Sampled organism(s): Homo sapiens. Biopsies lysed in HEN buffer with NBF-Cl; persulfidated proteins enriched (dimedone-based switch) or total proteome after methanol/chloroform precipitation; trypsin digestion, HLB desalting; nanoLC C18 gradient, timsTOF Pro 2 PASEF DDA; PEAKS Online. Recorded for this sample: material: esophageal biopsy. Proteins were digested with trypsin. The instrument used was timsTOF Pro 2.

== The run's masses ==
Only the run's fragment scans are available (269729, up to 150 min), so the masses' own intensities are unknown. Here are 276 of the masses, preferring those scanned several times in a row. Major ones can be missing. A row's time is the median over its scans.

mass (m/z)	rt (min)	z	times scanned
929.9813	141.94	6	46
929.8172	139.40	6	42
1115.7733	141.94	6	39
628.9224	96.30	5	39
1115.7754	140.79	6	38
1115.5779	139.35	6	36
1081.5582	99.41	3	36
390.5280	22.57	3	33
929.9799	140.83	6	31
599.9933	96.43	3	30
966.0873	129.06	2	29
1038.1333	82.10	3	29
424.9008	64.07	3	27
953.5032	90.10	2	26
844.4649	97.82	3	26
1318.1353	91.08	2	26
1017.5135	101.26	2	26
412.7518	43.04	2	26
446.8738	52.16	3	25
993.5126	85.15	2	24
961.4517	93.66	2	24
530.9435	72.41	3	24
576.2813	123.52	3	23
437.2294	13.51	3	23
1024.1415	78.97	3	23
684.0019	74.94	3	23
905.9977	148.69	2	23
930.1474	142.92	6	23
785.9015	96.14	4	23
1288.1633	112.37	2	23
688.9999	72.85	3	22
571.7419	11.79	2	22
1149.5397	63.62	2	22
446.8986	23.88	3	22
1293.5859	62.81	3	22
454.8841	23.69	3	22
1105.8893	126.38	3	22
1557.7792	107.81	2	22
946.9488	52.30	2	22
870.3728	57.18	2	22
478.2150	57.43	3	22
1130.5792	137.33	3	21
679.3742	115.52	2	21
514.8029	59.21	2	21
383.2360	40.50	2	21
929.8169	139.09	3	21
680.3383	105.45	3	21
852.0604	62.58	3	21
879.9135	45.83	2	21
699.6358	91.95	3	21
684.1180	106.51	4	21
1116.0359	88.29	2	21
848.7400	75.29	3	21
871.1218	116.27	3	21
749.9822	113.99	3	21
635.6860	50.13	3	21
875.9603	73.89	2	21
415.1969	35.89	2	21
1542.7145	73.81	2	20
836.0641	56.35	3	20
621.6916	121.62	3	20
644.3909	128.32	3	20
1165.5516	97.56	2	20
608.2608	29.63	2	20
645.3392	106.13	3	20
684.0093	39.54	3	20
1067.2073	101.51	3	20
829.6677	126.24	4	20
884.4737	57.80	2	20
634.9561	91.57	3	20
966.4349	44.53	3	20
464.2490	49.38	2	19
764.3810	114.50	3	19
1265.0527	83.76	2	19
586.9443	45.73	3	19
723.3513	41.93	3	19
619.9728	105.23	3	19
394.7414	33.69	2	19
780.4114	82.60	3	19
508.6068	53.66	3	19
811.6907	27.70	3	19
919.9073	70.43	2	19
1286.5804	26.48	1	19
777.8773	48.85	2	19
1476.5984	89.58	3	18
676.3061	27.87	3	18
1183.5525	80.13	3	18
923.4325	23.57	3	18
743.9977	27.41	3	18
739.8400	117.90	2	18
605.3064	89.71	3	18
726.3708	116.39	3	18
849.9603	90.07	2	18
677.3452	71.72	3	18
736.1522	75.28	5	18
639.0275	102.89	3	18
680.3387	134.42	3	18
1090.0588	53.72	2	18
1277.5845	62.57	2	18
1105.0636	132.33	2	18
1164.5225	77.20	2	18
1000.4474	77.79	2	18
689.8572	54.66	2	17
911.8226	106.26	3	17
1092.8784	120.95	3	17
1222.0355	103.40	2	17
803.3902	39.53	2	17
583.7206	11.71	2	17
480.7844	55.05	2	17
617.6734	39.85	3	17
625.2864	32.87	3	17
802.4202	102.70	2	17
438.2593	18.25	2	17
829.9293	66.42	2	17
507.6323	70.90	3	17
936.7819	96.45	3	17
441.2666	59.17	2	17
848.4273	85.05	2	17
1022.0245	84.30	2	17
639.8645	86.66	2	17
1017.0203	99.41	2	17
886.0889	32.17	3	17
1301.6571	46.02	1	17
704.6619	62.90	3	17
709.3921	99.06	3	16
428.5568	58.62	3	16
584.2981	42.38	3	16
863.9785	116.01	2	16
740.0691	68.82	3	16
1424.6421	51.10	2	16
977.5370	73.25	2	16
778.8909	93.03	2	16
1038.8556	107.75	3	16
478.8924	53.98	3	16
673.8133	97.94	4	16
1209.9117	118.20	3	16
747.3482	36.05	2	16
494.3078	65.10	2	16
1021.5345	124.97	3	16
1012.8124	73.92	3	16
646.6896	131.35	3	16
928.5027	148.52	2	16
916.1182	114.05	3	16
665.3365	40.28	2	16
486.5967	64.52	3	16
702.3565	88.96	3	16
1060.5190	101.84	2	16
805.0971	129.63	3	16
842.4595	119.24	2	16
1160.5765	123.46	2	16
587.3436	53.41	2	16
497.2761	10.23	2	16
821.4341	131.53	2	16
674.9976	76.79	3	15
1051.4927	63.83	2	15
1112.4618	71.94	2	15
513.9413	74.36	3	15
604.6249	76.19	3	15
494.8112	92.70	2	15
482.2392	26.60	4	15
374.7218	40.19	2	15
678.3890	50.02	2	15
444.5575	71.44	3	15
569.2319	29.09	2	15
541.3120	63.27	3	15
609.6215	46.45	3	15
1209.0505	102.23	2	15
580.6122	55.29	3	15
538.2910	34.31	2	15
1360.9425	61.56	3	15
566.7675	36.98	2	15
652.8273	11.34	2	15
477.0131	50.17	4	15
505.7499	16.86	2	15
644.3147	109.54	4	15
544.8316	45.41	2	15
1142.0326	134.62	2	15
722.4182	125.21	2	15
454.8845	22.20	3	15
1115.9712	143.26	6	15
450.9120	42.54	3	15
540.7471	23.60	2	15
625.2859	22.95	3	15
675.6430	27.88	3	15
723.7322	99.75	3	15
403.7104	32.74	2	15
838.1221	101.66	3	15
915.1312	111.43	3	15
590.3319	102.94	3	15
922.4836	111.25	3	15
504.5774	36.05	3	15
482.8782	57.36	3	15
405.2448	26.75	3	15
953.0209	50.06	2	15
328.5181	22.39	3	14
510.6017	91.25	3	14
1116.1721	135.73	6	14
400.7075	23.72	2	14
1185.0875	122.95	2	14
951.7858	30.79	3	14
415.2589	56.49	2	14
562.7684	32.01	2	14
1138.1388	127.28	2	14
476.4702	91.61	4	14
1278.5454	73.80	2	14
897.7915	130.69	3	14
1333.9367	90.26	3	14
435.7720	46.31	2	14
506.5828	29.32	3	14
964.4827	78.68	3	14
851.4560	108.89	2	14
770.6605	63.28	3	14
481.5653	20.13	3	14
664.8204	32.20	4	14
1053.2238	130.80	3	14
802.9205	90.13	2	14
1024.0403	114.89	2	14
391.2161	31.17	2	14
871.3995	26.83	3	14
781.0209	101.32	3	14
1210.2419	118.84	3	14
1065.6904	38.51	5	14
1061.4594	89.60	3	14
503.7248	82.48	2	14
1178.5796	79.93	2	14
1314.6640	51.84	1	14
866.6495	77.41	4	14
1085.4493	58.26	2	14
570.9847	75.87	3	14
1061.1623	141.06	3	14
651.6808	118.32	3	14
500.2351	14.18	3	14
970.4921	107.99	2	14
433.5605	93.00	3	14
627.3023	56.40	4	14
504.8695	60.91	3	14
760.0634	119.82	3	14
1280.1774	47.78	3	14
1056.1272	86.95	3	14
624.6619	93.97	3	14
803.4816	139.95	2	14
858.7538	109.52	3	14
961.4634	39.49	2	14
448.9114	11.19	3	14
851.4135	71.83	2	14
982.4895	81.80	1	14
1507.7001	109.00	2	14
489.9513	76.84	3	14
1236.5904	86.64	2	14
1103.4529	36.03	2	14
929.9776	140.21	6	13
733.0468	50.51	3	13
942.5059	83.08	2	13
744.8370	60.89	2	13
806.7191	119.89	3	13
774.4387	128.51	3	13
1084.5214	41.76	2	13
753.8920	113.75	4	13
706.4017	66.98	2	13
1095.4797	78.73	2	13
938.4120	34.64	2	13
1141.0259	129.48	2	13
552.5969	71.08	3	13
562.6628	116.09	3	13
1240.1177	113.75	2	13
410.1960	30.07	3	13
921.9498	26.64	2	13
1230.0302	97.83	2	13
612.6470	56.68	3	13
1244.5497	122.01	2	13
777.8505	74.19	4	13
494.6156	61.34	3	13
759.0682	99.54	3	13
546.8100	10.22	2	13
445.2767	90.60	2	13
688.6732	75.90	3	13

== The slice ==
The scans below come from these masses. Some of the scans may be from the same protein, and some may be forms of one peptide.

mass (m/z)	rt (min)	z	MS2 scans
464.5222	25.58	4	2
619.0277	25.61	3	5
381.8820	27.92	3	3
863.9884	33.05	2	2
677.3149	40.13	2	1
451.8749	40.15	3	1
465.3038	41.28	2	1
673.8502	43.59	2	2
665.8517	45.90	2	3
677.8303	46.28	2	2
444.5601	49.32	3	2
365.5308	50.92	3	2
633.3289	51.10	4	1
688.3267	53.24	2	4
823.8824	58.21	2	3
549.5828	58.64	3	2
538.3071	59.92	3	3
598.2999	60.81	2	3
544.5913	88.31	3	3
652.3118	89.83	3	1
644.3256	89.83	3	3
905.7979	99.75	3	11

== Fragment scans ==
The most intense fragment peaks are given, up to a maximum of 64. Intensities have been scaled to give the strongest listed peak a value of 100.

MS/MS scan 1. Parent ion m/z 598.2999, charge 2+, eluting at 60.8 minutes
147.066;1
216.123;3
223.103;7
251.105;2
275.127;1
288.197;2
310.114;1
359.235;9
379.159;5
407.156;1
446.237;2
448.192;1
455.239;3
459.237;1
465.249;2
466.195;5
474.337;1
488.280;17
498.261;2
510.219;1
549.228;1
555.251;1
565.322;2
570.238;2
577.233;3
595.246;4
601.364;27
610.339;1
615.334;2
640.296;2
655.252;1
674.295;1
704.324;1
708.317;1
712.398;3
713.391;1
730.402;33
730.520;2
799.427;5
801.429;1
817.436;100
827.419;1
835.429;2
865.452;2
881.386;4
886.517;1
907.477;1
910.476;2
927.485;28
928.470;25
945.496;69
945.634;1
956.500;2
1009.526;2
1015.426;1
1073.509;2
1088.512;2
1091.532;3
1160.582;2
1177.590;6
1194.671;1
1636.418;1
Best match: SYQSELEALR
Confidence: 0.99
Not ruled out: none in contention
From: Periplakin (PPL, O60437)
What each peak is:
251.105 b(2)
359.235 y(3)
379.159 b(3)
466.195 b(4)
488.280 y(4)
601.364 y(5)
708.317 b(6)
712.398 y(6)-H2O
730.402 y(6)
799.427 y(7)-H2O
817.436 y(7)
927.485 y(8)-H2O
928.470 y(8)-NH3
945.496 y(8)
1091.532 y(9)-NH3

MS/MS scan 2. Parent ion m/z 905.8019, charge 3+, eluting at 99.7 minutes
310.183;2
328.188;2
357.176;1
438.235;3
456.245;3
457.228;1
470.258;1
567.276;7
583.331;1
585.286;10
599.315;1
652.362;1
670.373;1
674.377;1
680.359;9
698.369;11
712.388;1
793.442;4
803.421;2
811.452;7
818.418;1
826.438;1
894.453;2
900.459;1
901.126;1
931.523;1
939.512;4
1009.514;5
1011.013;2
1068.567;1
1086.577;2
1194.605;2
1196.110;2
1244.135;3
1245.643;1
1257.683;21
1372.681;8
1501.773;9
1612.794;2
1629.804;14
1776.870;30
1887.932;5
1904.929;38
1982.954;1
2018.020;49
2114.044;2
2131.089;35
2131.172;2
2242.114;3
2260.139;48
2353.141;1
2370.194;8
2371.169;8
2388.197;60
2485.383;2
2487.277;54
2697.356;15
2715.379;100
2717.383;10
Best match: EVVQEILQFQEDPQTKEEVASLR
Confidence: 0.99
Not ruled out: none in contention
From: Periplakin (PPL, O60437)
What each peak is:
328.188 b(3)
357.176 int VQE
438.235 b(4)-H2O
456.245 b(4)
470.258 int VQEI
567.276 b(5)-H2O
585.286 b(5)
670.373 a(6)
674.377 y(6)
680.359 b(6)-H2O
698.369 b(6)
793.442 b(7)-H2O
803.421 y(7)
811.452 b(7)
931.523 y(8)
939.512 b(8)
1009.514 y(17) 2+
1068.567 b(9)-H2O
1086.577 b(9)
1194.605 y(20) 2+
1244.135 y(21) 2+
1257.683 y(11)
1612.794 y(14)-NH3
1629.804 y(14)
1776.870 y(15)
1904.929 y(16)
2018.020 y(17)
2114.044 y(18)-NH3
2131.089 y(18)
2242.114 y(19)-H2O
2260.139 y(19)
2370.194 y(20)-H2O
2371.169 y(20)-NH3
2388.197 y(20)
2487.277 y(21)
2715.379 prec

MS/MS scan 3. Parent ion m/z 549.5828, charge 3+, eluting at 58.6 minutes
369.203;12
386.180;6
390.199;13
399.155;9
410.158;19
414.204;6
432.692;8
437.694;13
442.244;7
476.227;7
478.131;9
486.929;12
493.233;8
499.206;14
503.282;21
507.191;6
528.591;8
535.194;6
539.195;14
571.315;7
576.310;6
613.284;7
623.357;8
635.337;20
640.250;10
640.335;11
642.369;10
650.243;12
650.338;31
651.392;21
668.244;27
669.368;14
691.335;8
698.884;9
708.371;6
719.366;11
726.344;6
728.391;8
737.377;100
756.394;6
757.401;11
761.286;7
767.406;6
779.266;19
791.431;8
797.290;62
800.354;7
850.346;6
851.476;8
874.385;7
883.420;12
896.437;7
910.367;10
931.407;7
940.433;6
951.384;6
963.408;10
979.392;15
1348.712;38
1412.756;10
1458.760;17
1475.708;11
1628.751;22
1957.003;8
Best match: EKQEEELSFLQDK with an aluminium ion in place of three protons (+23.958 Da) (unlocalised)
Confidence: 0.90
Not ruled out: none in contention
From: Periplakin (PPL, O60437)
What each peak is:
390.199 y(3)
399.155 b(6) 2+
410.158 b(3)
499.206 b(8) 2+
503.282 y(4)
539.195 b(4)
640.250 a(5)
650.243 b(5)-H2O
650.338 y(5)
668.244 b(5)
719.366 y(6)-H2O
737.377 y(6)
779.266 b(6)-H2O
797.290 b(6)
910.367 b(7)
979.392 b(8)-H2O

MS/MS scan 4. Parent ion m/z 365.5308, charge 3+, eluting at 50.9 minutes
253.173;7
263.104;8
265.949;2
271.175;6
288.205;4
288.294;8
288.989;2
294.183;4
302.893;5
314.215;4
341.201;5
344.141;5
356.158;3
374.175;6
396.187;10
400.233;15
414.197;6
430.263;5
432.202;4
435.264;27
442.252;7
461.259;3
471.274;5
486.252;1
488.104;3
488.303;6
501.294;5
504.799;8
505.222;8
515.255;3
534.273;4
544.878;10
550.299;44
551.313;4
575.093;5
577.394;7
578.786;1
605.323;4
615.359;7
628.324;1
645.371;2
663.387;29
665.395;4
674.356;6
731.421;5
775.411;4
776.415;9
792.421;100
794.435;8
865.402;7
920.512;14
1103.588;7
Best match: SSKELDFLR
Confidence: 0.99
Not ruled out: none in contention
From: Periplakin (PPL, O60437)
What each peak is:
271.175 y(2)-NH3
288.205 y(2)
414.197 b(4)-H2O
432.202 b(4)
435.264 y(3)
486.252 int KELD
550.299 y(4)
645.371 y(5)-H2O
663.387 y(5)
775.411 y(6)-NH3
792.421 y(6)
920.512 y(7)

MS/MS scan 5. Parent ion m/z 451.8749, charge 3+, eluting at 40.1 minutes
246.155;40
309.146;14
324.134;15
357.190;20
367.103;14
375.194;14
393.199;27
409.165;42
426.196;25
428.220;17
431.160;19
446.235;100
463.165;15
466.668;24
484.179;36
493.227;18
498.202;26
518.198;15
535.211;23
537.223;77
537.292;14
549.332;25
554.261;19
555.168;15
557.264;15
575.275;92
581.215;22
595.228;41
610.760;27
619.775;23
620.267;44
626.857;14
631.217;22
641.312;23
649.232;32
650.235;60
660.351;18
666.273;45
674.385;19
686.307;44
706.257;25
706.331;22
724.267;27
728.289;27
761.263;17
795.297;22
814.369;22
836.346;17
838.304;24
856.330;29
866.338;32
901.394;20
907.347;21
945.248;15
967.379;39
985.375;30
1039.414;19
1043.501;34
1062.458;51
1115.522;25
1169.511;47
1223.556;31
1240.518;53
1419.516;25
Best match: LAALEQEEAEAR + an aluminium ion in place of three protons (+23.958 Da) (site open)
Confidence: 0.90
Not ruled out: none in contention
From: Periplakin (PPL, O60437)
What each peak is:
246.155 y(2)
357.190 y(3)-H2O
375.194 y(3)
428.220 y(4)-H2O
446.235 y(4)
484.179 y(8)-H2O 2+
557.264 y(5)-H2O
575.275 y(5)
728.289 y(6)
856.330 y(7)
967.379 y(8)-H2O
985.375 y(8)
1169.511 y(10)
1240.518 y(11)

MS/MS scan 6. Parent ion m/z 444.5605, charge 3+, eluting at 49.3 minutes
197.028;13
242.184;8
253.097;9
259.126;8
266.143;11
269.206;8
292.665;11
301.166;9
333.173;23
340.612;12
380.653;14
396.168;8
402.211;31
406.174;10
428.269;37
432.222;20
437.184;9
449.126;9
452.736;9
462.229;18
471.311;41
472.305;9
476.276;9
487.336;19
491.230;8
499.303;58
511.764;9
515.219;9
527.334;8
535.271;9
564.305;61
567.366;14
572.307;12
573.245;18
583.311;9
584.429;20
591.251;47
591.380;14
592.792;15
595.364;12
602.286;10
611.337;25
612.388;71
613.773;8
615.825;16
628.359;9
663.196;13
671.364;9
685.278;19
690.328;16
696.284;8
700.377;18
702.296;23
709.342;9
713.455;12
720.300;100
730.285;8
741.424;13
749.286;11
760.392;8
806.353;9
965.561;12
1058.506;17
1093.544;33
Best match: KIWALEEEN(deam)AK
Confidence: 0.85
Not ruled out: none in contention
From: Periplakin (PPL, O60437)
What each peak is:
242.184 b(2)
333.173 y(3)
428.269 b(3)
499.303 b(4)
573.245 y(5)-H2O
591.251 y(5)
595.364 b(5)-NH3
602.286 y(10) 2+
612.388 b(5)
702.296 y(6)-H2O
720.300 y(6)
741.424 b(6)

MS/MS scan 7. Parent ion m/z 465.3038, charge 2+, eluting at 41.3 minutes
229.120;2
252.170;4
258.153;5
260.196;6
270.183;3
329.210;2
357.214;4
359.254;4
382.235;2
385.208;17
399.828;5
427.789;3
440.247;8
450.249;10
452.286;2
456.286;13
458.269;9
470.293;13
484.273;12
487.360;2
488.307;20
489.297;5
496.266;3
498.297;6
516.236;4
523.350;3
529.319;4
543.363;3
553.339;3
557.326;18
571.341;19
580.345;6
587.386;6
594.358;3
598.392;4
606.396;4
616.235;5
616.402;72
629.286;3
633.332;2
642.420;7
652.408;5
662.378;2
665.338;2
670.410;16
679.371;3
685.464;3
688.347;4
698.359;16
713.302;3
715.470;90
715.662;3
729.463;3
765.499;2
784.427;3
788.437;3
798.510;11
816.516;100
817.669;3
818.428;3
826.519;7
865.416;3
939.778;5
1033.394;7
Best match: ITVKEVLK
Confidence: 0.99
Not ruled out: none in contention
From: Periplakin (PPL, O60437)
What each peak is:
260.196 y(2)
357.214 int VKE
470.293 y(4)-H2O
488.307 y(4)
553.339 b(5)-H2O
571.341 b(5)
598.392 y(5)-H2O
616.402 y(5)
642.420 a(6)
652.408 b(6)-H2O
670.410 b(6)
715.470 y(6)
798.510 y(7)-H2O
816.516 y(7)

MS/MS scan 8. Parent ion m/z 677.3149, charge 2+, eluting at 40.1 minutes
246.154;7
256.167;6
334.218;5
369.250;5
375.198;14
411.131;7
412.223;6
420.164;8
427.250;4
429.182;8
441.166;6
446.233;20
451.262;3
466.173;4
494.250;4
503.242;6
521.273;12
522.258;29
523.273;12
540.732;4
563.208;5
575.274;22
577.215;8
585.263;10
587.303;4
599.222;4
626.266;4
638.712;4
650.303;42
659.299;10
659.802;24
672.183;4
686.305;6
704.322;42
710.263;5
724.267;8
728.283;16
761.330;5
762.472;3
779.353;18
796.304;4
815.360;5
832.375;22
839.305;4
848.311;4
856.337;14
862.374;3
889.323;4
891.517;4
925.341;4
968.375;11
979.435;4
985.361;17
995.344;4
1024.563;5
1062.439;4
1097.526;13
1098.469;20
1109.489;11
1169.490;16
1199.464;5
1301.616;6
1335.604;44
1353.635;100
Same neutral mass as scan 5, at another charge and at about the same time. A modification may sit on another residue here, which would move the fragments between the two sites. Shared peaks include scan 5's y(2), y(3), y(4), y(5), y(8) and y(10).
Best match: LAALEQEEAEAR plus an aluminium ion in place of three protons (+23.958 Da), site not determined
Confidence: 0.90
Not ruled out: none in contention
From: Periplakin (PPL, O60437)
What each peak is:
246.154 y(2)
256.167 b(3)
369.250 b(4)
375.198 y(3)
446.233 y(4)
522.258 b(5)
540.732 y(9)-H2O 2+
575.274 y(5)
585.263 y(10) 2+
650.303 b(6)
686.305 y(6)-H2O
704.322 y(6)
761.330 b(7)-H2O
779.353 b(7)
815.360 y(7)-NH3
832.375 y(7)
979.435 b(9)
985.361 y(8)
1098.469 y(9)
1169.490 y(10)

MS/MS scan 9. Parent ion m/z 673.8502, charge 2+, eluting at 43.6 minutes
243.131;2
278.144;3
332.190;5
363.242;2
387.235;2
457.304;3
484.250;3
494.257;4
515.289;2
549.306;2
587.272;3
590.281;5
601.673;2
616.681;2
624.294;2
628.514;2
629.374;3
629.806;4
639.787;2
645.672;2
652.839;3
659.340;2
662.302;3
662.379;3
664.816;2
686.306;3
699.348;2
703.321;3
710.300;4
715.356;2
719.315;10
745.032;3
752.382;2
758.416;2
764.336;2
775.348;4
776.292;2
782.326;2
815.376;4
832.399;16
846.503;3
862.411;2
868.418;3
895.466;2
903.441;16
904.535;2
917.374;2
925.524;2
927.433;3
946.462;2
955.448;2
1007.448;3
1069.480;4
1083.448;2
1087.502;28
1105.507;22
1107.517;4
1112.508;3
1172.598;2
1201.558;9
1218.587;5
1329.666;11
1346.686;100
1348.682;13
Best match: KIW(ox)ALEEENAK
Confidence: 0.90
Not ruled out: none in contention
From: Periplakin (PPL, O60437)
What each peak is:
332.190 y(3)
515.289 b(4)
590.281 y(5)
719.315 y(6)
815.376 y(7)-NH3
832.399 y(7)
903.441 y(8)
1087.502 y(9)-H2O
1105.507 y(9)
1112.508 b(9)-NH3
1201.558 y(10)-NH3
1218.587 y(10)
1346.686 prec

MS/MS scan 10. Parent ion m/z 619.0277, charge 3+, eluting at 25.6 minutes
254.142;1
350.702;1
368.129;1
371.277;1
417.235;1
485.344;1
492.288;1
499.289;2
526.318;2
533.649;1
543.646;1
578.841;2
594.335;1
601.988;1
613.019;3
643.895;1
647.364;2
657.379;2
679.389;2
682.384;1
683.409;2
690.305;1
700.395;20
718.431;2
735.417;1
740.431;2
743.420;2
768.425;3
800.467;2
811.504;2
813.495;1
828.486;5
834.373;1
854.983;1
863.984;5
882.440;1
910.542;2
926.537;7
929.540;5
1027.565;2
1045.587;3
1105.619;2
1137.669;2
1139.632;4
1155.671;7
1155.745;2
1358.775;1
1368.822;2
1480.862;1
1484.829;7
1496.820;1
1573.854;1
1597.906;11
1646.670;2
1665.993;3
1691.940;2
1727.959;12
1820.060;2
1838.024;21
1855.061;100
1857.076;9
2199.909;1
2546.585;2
Best match: KEIQALKDTKPQVQTK
Confidence: 0.99
Not ruled out: none in contention
From: Periplakin (PPL, O60437)
What each peak is:
350.702 y(6) 2+
499.289 b(4)
613.019 prec-H2O 3+
682.384 y(6)-H2O
683.409 b(6)
700.395 y(6)
740.431 b(13) 2+
811.504 b(7)
828.486 y(7)
854.983 b(15) 2+
863.984 y(15) 2+
926.537 b(8)
929.540 y(8)
1027.565 b(9)
1137.669 b(10)-H2O
1155.671 b(10)
1484.829 y(13)
1597.906 y(14)
1691.940 b(15)-NH3
1855.061 prec

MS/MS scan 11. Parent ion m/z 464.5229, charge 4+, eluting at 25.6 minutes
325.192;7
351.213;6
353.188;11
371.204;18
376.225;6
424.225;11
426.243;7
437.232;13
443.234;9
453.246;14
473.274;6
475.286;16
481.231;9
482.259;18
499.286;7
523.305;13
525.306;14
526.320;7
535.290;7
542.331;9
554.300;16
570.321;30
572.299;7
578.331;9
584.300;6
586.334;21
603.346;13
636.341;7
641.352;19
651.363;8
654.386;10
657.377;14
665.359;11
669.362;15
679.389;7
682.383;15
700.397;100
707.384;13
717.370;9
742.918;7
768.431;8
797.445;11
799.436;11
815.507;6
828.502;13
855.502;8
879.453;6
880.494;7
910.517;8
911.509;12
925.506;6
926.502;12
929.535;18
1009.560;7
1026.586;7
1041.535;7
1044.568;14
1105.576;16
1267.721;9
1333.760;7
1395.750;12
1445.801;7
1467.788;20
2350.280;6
Same neutral mass as scan 10, at another charge and at about the same time. The peaks in common include that scan's b(4), y(6), y(7) and y(8).
Best match: KEIQALKDTKPQVQTK
Confidence: 0.99
Not ruled out: none in contention
From: Periplakin (PPL, O60437)
What each peak is:
376.225 y(3)
453.246 int PQVQ
473.274 int KDTK
475.286 y(4)
482.259 b(4)-NH3
499.286 b(4)
542.331 a(5)
570.321 b(5)
578.331 b(10) 2+
603.346 y(5)
682.383 y(6)-H2O
700.397 y(6)
742.918 y(13) 2+
828.502 y(7)
929.535 y(8)
1009.560 b(9)-H2O
1044.568 y(9)
1267.721 y(11)-H2O
1467.788 y(13)-NH3

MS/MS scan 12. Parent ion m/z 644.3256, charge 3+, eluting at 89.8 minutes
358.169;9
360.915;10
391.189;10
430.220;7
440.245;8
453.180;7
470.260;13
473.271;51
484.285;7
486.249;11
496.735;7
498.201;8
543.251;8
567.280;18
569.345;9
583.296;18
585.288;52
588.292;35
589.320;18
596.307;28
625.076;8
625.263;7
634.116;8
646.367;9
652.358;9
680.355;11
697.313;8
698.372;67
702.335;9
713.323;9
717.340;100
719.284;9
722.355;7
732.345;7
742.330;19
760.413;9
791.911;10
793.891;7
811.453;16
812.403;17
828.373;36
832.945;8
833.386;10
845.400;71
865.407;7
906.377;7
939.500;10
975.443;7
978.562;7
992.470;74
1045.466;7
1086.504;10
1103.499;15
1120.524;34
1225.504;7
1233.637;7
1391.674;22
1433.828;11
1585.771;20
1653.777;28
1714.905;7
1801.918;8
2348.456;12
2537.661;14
Relative to scan 2, this peptide measures about 784.43 Da lighter. Recurring here: scan 2's b(5), b(6), b(7) and b(8). Shifted by that mass: that scan's y(16) to 1120.524 (y(9) here).
Best match: EVVQEILQFQEDPQTK
Confidence: 0.99
Not ruled out: none in contention
From: Periplakin (PPL, O60437)
What each peak is:
470.260 int VQEI
473.271 y(4)
496.735 y(8) 2+
567.280 b(5)-H2O
585.288 b(5)
588.292 y(5)
680.355 b(6)-H2O
698.372 b(6)
717.340 y(6)
793.891 y(13)-NH3 2+
811.453 b(7)
828.373 y(7)-NH3
845.400 y(7)
939.500 b(8)
975.443 y(8)-NH3
992.470 y(8)
1103.499 y(9)-NH3
1120.524 y(9)
1585.771 y(13)-H2O
1801.918 y(15)

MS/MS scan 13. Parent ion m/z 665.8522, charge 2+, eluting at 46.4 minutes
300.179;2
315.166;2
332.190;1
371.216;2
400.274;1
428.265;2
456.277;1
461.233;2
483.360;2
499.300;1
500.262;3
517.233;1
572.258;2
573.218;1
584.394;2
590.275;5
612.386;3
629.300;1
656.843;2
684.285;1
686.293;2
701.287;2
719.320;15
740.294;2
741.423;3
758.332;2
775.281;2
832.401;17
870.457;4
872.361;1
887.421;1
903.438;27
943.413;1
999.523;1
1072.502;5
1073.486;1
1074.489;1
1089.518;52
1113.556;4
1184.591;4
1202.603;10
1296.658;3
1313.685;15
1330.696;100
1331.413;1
Against scan 6, the neutral mass is about 0.97 Da lighter. Shared peaks include scan 6's b(3), b(4), b(5) and b(6). Moved by the same mass: that scan's y(5) to 590.275, y(6) to 719.320.
Best match: KIWALEEENAK
Confidence: 0.99
Not ruled out: none in contention
From: Periplakin (PPL, O60437)
What each peak is:
315.166 y(3)-NH3
332.190 y(3)
371.216 b(6) 2+
400.274 a(3)
428.265 b(3)
461.233 y(4)
499.300 b(4)
500.262 b(8) 2+
572.258 y(5)-H2O
584.394 a(5)
590.275 y(5)
612.386 b(5)
656.843 prec-H2O 2+
719.320 y(6)
741.423 b(6)
832.401 y(7)
870.457 b(7)
903.438 y(8)
999.523 b(8)
1072.502 y(9)-NH3
1089.518 y(9)
1113.556 b(9)
1184.591 b(10)
1202.603 y(10)
1330.696 prec

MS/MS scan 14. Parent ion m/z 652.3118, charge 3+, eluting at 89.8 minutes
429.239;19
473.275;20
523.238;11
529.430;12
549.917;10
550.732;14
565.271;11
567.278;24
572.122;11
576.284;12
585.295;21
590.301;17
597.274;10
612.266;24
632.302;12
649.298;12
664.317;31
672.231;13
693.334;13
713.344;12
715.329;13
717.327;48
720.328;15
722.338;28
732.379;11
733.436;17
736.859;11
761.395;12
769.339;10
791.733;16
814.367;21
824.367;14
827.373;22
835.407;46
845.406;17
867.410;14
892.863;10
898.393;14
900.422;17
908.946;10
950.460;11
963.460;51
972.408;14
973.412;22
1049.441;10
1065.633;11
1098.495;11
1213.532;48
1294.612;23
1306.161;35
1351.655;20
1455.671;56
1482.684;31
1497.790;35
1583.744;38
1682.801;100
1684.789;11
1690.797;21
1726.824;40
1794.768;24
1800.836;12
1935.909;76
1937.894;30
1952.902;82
Best match: no reliable match

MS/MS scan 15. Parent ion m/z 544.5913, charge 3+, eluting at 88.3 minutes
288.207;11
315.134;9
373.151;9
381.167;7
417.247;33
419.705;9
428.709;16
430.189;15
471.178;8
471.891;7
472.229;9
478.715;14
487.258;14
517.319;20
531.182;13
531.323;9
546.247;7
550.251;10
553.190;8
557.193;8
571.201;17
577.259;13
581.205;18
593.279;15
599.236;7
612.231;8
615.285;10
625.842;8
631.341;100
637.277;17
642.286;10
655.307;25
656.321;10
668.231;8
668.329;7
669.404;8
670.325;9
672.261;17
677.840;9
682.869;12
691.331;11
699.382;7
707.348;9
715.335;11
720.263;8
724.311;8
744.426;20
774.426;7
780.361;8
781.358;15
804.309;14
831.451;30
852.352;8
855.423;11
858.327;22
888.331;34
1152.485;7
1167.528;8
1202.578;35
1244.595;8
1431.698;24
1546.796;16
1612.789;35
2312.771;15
Best match: AEASAFAESIDVELR + an aluminium ion in place of three protons (+23.958 Da) (site open)
Confidence: 0.90
Not ruled out: none in contention
From: Periplakin (PPL, O60437)
What each peak is:
288.207 y(2)
417.247 y(3)
430.189 b(5)
577.259 b(6)
593.279 y(10)-NH3 2+
631.341 y(5)
744.426 y(6)
831.451 y(7)
888.331 b(9)
1202.578 y(10)
1431.698 y(13)

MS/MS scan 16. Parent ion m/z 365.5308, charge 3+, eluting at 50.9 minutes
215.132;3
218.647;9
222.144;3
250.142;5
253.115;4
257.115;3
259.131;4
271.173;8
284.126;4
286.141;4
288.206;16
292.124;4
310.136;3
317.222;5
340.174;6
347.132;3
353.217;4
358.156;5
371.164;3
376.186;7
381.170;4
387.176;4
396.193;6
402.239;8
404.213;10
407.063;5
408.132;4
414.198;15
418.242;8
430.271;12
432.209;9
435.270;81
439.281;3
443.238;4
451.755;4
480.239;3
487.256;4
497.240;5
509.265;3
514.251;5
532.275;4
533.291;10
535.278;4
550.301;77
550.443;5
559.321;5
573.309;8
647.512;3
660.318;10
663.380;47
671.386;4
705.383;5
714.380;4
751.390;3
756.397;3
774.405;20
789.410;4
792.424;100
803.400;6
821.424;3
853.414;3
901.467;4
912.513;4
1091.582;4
The same precursor as scan 4 and at about the same time. Shared peaks include that scan's b(4), y(2), y(3), y(4), y(5) and y(6).
Best match: SSKELDFLR
Confidence: 0.99
Not ruled out: none in contention
From: Periplakin (PPL, O60437)
What each peak is:
271.173 y(2)-NH3
286.141 b(3)-NH3
288.206 y(2)
376.186 int LDF
404.213 a(4)
414.198 b(4)-H2O
418.242 y(3)-NH3
432.209 b(4)
435.270 y(3)
451.755 y(7)-H2O 2+
550.301 y(4)
660.318 b(6)
663.380 y(5)
774.405 y(6)-H2O
792.424 y(6)

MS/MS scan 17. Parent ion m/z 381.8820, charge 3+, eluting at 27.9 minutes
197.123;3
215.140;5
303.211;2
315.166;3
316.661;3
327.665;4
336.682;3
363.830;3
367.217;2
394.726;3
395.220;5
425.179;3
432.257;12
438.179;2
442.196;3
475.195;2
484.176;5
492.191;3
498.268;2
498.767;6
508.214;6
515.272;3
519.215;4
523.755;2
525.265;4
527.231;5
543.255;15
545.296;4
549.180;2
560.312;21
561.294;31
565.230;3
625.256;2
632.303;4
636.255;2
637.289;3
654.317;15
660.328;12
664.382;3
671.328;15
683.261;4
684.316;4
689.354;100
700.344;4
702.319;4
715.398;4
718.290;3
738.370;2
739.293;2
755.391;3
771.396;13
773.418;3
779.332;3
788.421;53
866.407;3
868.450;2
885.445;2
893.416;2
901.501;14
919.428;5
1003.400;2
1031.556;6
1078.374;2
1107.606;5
Best match: LELVEQERK
Confidence: 0.99
Not ruled out: none in contention
From: Periplakin (PPL, O60437)
What each peak is:
215.140 a(2)
303.211 y(2)
432.257 y(3)
560.312 y(4)
689.354 y(5)
771.396 y(6)-NH3
788.421 y(6)
901.501 y(7)

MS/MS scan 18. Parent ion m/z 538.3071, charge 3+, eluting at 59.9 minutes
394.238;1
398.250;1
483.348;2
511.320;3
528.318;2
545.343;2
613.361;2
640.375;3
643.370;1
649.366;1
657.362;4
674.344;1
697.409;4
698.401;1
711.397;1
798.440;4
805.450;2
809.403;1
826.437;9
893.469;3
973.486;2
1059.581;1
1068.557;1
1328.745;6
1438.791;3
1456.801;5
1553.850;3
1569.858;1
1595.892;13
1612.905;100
Best match: RQLLEGELETLRR
Confidence: 0.99
Not ruled out: none in contention
From: Periplakin (PPL, O60437)
What each peak is:
394.238 y(6) 2+
398.250 b(3)
528.318 y(4)-NH3
545.343 y(4)
640.375 b(5)
657.362 y(5)-NH3
697.409 b(6)
711.397 b(12)-NH3 2+
798.440 a(7)
809.403 b(7)-NH3
826.437 b(7)
1068.557 b(9)
1328.745 y(11)
1438.791 b(12)
1456.801 y(12)
1612.905 prec

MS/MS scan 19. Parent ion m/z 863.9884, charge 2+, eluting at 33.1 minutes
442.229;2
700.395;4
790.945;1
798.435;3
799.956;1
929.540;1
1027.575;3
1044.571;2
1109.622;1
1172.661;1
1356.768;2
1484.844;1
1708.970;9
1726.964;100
Compared with scan 10, this peptide measures about 128.10 Da lighter. Recurring here: that scan's y(6), y(8) and y(13). Shifted by that mass, divided by the ion's charge: that scan's b(8) to 798.435 (b(7) here), b(10) to 1027.575 (b(9) here), b(15) 2+ to 790.945 (b(14) 2+ here).
Best match: EIQALKDTKPQVQTK
Confidence: 0.90
Not ruled out: none in contention
From: Periplakin (PPL, O60437)
What each peak is:
442.229 b(4)
700.395 y(6)
790.945 b(14) 2+
798.435 b(7)
929.540 y(8)
1027.575 b(9)
1044.571 y(9)
1172.661 y(10)
1356.768 y(12)
1484.844 y(13)
1726.964 prec

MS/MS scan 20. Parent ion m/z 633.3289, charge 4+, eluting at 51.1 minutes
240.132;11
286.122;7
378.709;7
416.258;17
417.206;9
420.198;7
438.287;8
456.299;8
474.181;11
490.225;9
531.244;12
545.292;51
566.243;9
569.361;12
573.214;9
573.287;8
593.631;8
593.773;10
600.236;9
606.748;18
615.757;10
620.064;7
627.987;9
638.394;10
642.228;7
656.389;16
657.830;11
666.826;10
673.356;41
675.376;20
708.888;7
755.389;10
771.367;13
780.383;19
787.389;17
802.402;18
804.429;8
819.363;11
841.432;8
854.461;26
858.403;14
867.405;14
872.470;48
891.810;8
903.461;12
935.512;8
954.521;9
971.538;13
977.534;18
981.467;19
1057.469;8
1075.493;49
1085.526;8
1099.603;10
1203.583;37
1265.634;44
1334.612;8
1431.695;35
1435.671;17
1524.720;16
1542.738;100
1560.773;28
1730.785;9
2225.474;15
Best match: EKVVLSESVQVEKGDTEQEIQR
Confidence: 0.99
Not ruled out: none in contention
From: Periplakin (PPL, O60437)
What each peak is:
240.132 b(2)-H2O
416.258 y(3)
474.181 int DTEQ
545.292 y(4)
569.361 b(5)
593.773 y(10)-NH3 2+
638.394 b(6)-H2O
656.389 b(6)
666.826 y(11) 2+
673.356 y(5)
771.367 y(13)-H2O 2+
780.383 y(13) 2+
802.402 y(6)
854.461 b(8)-H2O
872.470 b(8)
903.461 y(7)
954.521 b(9)-NH3
971.538 b(9)
981.467 y(17) 2+
1057.469 y(9)-H2O
1075.493 y(9)
1099.603 b(10)
1203.583 y(10)
1431.695 y(12)
1542.738 y(13)-NH3

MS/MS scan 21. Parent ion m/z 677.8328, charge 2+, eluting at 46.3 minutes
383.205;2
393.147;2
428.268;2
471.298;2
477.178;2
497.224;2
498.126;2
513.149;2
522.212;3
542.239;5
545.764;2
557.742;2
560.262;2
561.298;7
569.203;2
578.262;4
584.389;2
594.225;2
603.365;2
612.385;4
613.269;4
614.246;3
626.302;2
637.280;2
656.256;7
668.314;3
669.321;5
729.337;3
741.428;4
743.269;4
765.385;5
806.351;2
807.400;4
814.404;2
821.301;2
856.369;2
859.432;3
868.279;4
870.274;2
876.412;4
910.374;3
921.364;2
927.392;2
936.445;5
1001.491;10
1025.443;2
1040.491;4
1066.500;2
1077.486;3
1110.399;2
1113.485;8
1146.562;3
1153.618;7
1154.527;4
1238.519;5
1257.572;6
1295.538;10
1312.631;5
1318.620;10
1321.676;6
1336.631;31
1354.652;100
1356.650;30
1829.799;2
Best match: KIWALEEENAK and an aluminium ion in place of three protons (+23.958 Da), position not fixed by the fragments
Confidence: 0.40
Not ruled out: none in contention
From: Periplakin (PPL, O60437), if the peptide is right
What each peak is:
428.268 b(3)
560.262 b(9)-H2O 2+
584.389 a(5)
612.385 b(5)
614.246 y(5)
669.321 prec-NH3 2+
741.428 b(6)
743.269 y(6)
856.369 y(7)
876.412 b(7)-H2O
910.374 y(8)-NH3
927.392 y(8)
1113.485 y(9)
1354.652 prec

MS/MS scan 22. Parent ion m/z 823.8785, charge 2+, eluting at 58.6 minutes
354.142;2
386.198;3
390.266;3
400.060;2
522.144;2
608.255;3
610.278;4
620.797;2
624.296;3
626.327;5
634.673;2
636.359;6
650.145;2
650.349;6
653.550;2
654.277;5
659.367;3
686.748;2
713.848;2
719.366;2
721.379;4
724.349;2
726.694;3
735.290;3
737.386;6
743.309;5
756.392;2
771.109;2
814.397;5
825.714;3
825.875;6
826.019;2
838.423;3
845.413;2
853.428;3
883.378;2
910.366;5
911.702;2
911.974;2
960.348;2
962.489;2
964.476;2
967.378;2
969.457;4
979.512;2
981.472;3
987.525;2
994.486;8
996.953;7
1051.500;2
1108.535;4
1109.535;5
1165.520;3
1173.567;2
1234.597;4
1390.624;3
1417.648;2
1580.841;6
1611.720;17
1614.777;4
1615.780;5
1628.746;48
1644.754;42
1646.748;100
Best match: EKQEEELSFLQDK with an aluminium ion in place of three protons (+23.958 Da) (unlocalised)
Confidence: 0.40
Not ruled out: none in contention
From: Periplakin (PPL, O60437), if the peptide is right
What each peak is:
386.198 b(3)
650.349 y(5)
719.366 y(6)-H2O
737.386 y(6)
910.366 b(7)
962.489 y(8)-NH3
979.512 y(8)
1108.535 y(9)
1109.535 y(9) isotope
1646.748 prec

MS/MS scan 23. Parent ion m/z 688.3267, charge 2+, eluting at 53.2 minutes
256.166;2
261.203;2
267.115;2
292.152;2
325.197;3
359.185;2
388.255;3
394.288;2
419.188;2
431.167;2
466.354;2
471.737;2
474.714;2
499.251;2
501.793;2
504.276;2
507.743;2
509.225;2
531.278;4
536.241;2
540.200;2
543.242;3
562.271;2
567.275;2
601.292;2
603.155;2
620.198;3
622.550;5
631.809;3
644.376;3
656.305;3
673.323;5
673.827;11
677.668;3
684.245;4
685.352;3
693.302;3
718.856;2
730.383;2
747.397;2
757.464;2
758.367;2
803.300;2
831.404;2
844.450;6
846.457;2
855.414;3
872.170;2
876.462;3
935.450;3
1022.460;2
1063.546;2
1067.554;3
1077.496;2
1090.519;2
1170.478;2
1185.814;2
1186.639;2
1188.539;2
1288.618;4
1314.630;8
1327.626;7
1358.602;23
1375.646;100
Best match: SYQSELEALRR with an aluminium ion in place of three protons (+23.958 Da) (unlocalised)
Confidence: 0.40
Not ruled out: none in contention
From: Periplakin (PPL, O60437), if the peptide is right
What each peak is:
499.251 y(8) 2+
644.376 y(5)
757.464 y(6)
1288.618 y(10)
1375.646 prec

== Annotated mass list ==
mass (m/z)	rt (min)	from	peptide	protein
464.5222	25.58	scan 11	KEIQALKDTKPQVQTK	PPL
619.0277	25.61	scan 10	KEIQALKDTKPQVQTK	PPL
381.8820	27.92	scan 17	LELVEQERK	PPL
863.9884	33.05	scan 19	EIQALKDTKPQVQTK	PPL
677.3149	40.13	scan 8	LAALEQEEAEAR, carrying an aluminium ion in place of three protons (+23.958 Da) at an undetermined site	PPL
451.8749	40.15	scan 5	LAALEQEEAEAR and an aluminium ion in place of three protons (+23.958 Da), position not fixed by the fragments	PPL
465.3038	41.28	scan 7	ITVKEVLK	PPL
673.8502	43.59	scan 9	KIW(ox)ALEEENAK	PPL
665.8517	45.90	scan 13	KIWALEEENAK	PPL
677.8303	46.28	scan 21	KIWALEEENAK with an aluminium ion in place of three protons (+23.958 Da) (unlocalised) (only a guess)	PPL, if the peptide is right
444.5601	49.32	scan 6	KIWALEEEN(deam)AK	PPL
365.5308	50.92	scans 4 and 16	SSKELDFLR	PPL
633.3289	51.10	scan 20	EKVVLSESVQVEKGDTEQEIQR	PPL
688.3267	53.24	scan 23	SYQSELEALRR with an aluminium ion in place of three protons (+23.958 Da) (unlocalised) (only a guess)	PPL, if the peptide is right
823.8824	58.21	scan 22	EKQEEELSFLQDK, carrying an aluminium ion in place of three protons (+23.958 Da) at an undetermined site (only a guess)	PPL, if the peptide is right
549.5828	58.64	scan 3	EKQEEELSFLQDK plus an aluminium ion in place of three protons (+23.958 Da), site not determined	PPL
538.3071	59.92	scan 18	RQLLEGELETLRR	PPL
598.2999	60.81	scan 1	SYQSELEALR	PPL
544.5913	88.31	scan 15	AEASAFAESIDVELR with an aluminium ion in place of three protons (+23.958 Da) (unlocalised)	PPL
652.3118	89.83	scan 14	no label	-
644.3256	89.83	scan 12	EVVQEILQFQEDPQTK	PPL
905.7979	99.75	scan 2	EVVQEILQFQEDPQTKEEVASLR	PPL

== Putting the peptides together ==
- Scans 1, 2, 3, 4, 5, 6, 7, 8, 9, 10, 11, 12, 13, 15, 16, 17, 18, 19 and 20: 14 peptides of Periplakin (PPL, O60437). These scans cover residues 1085-1097, 1112-1119, 1157-1167, 1193-1201, 1211-1220, 1274-1312, 1366-1380, 1427-1438, 1473-1485, 1497-1518 and 1554-1562 of its 1756 residues. Scans 21, 22 and 23 may belong here too.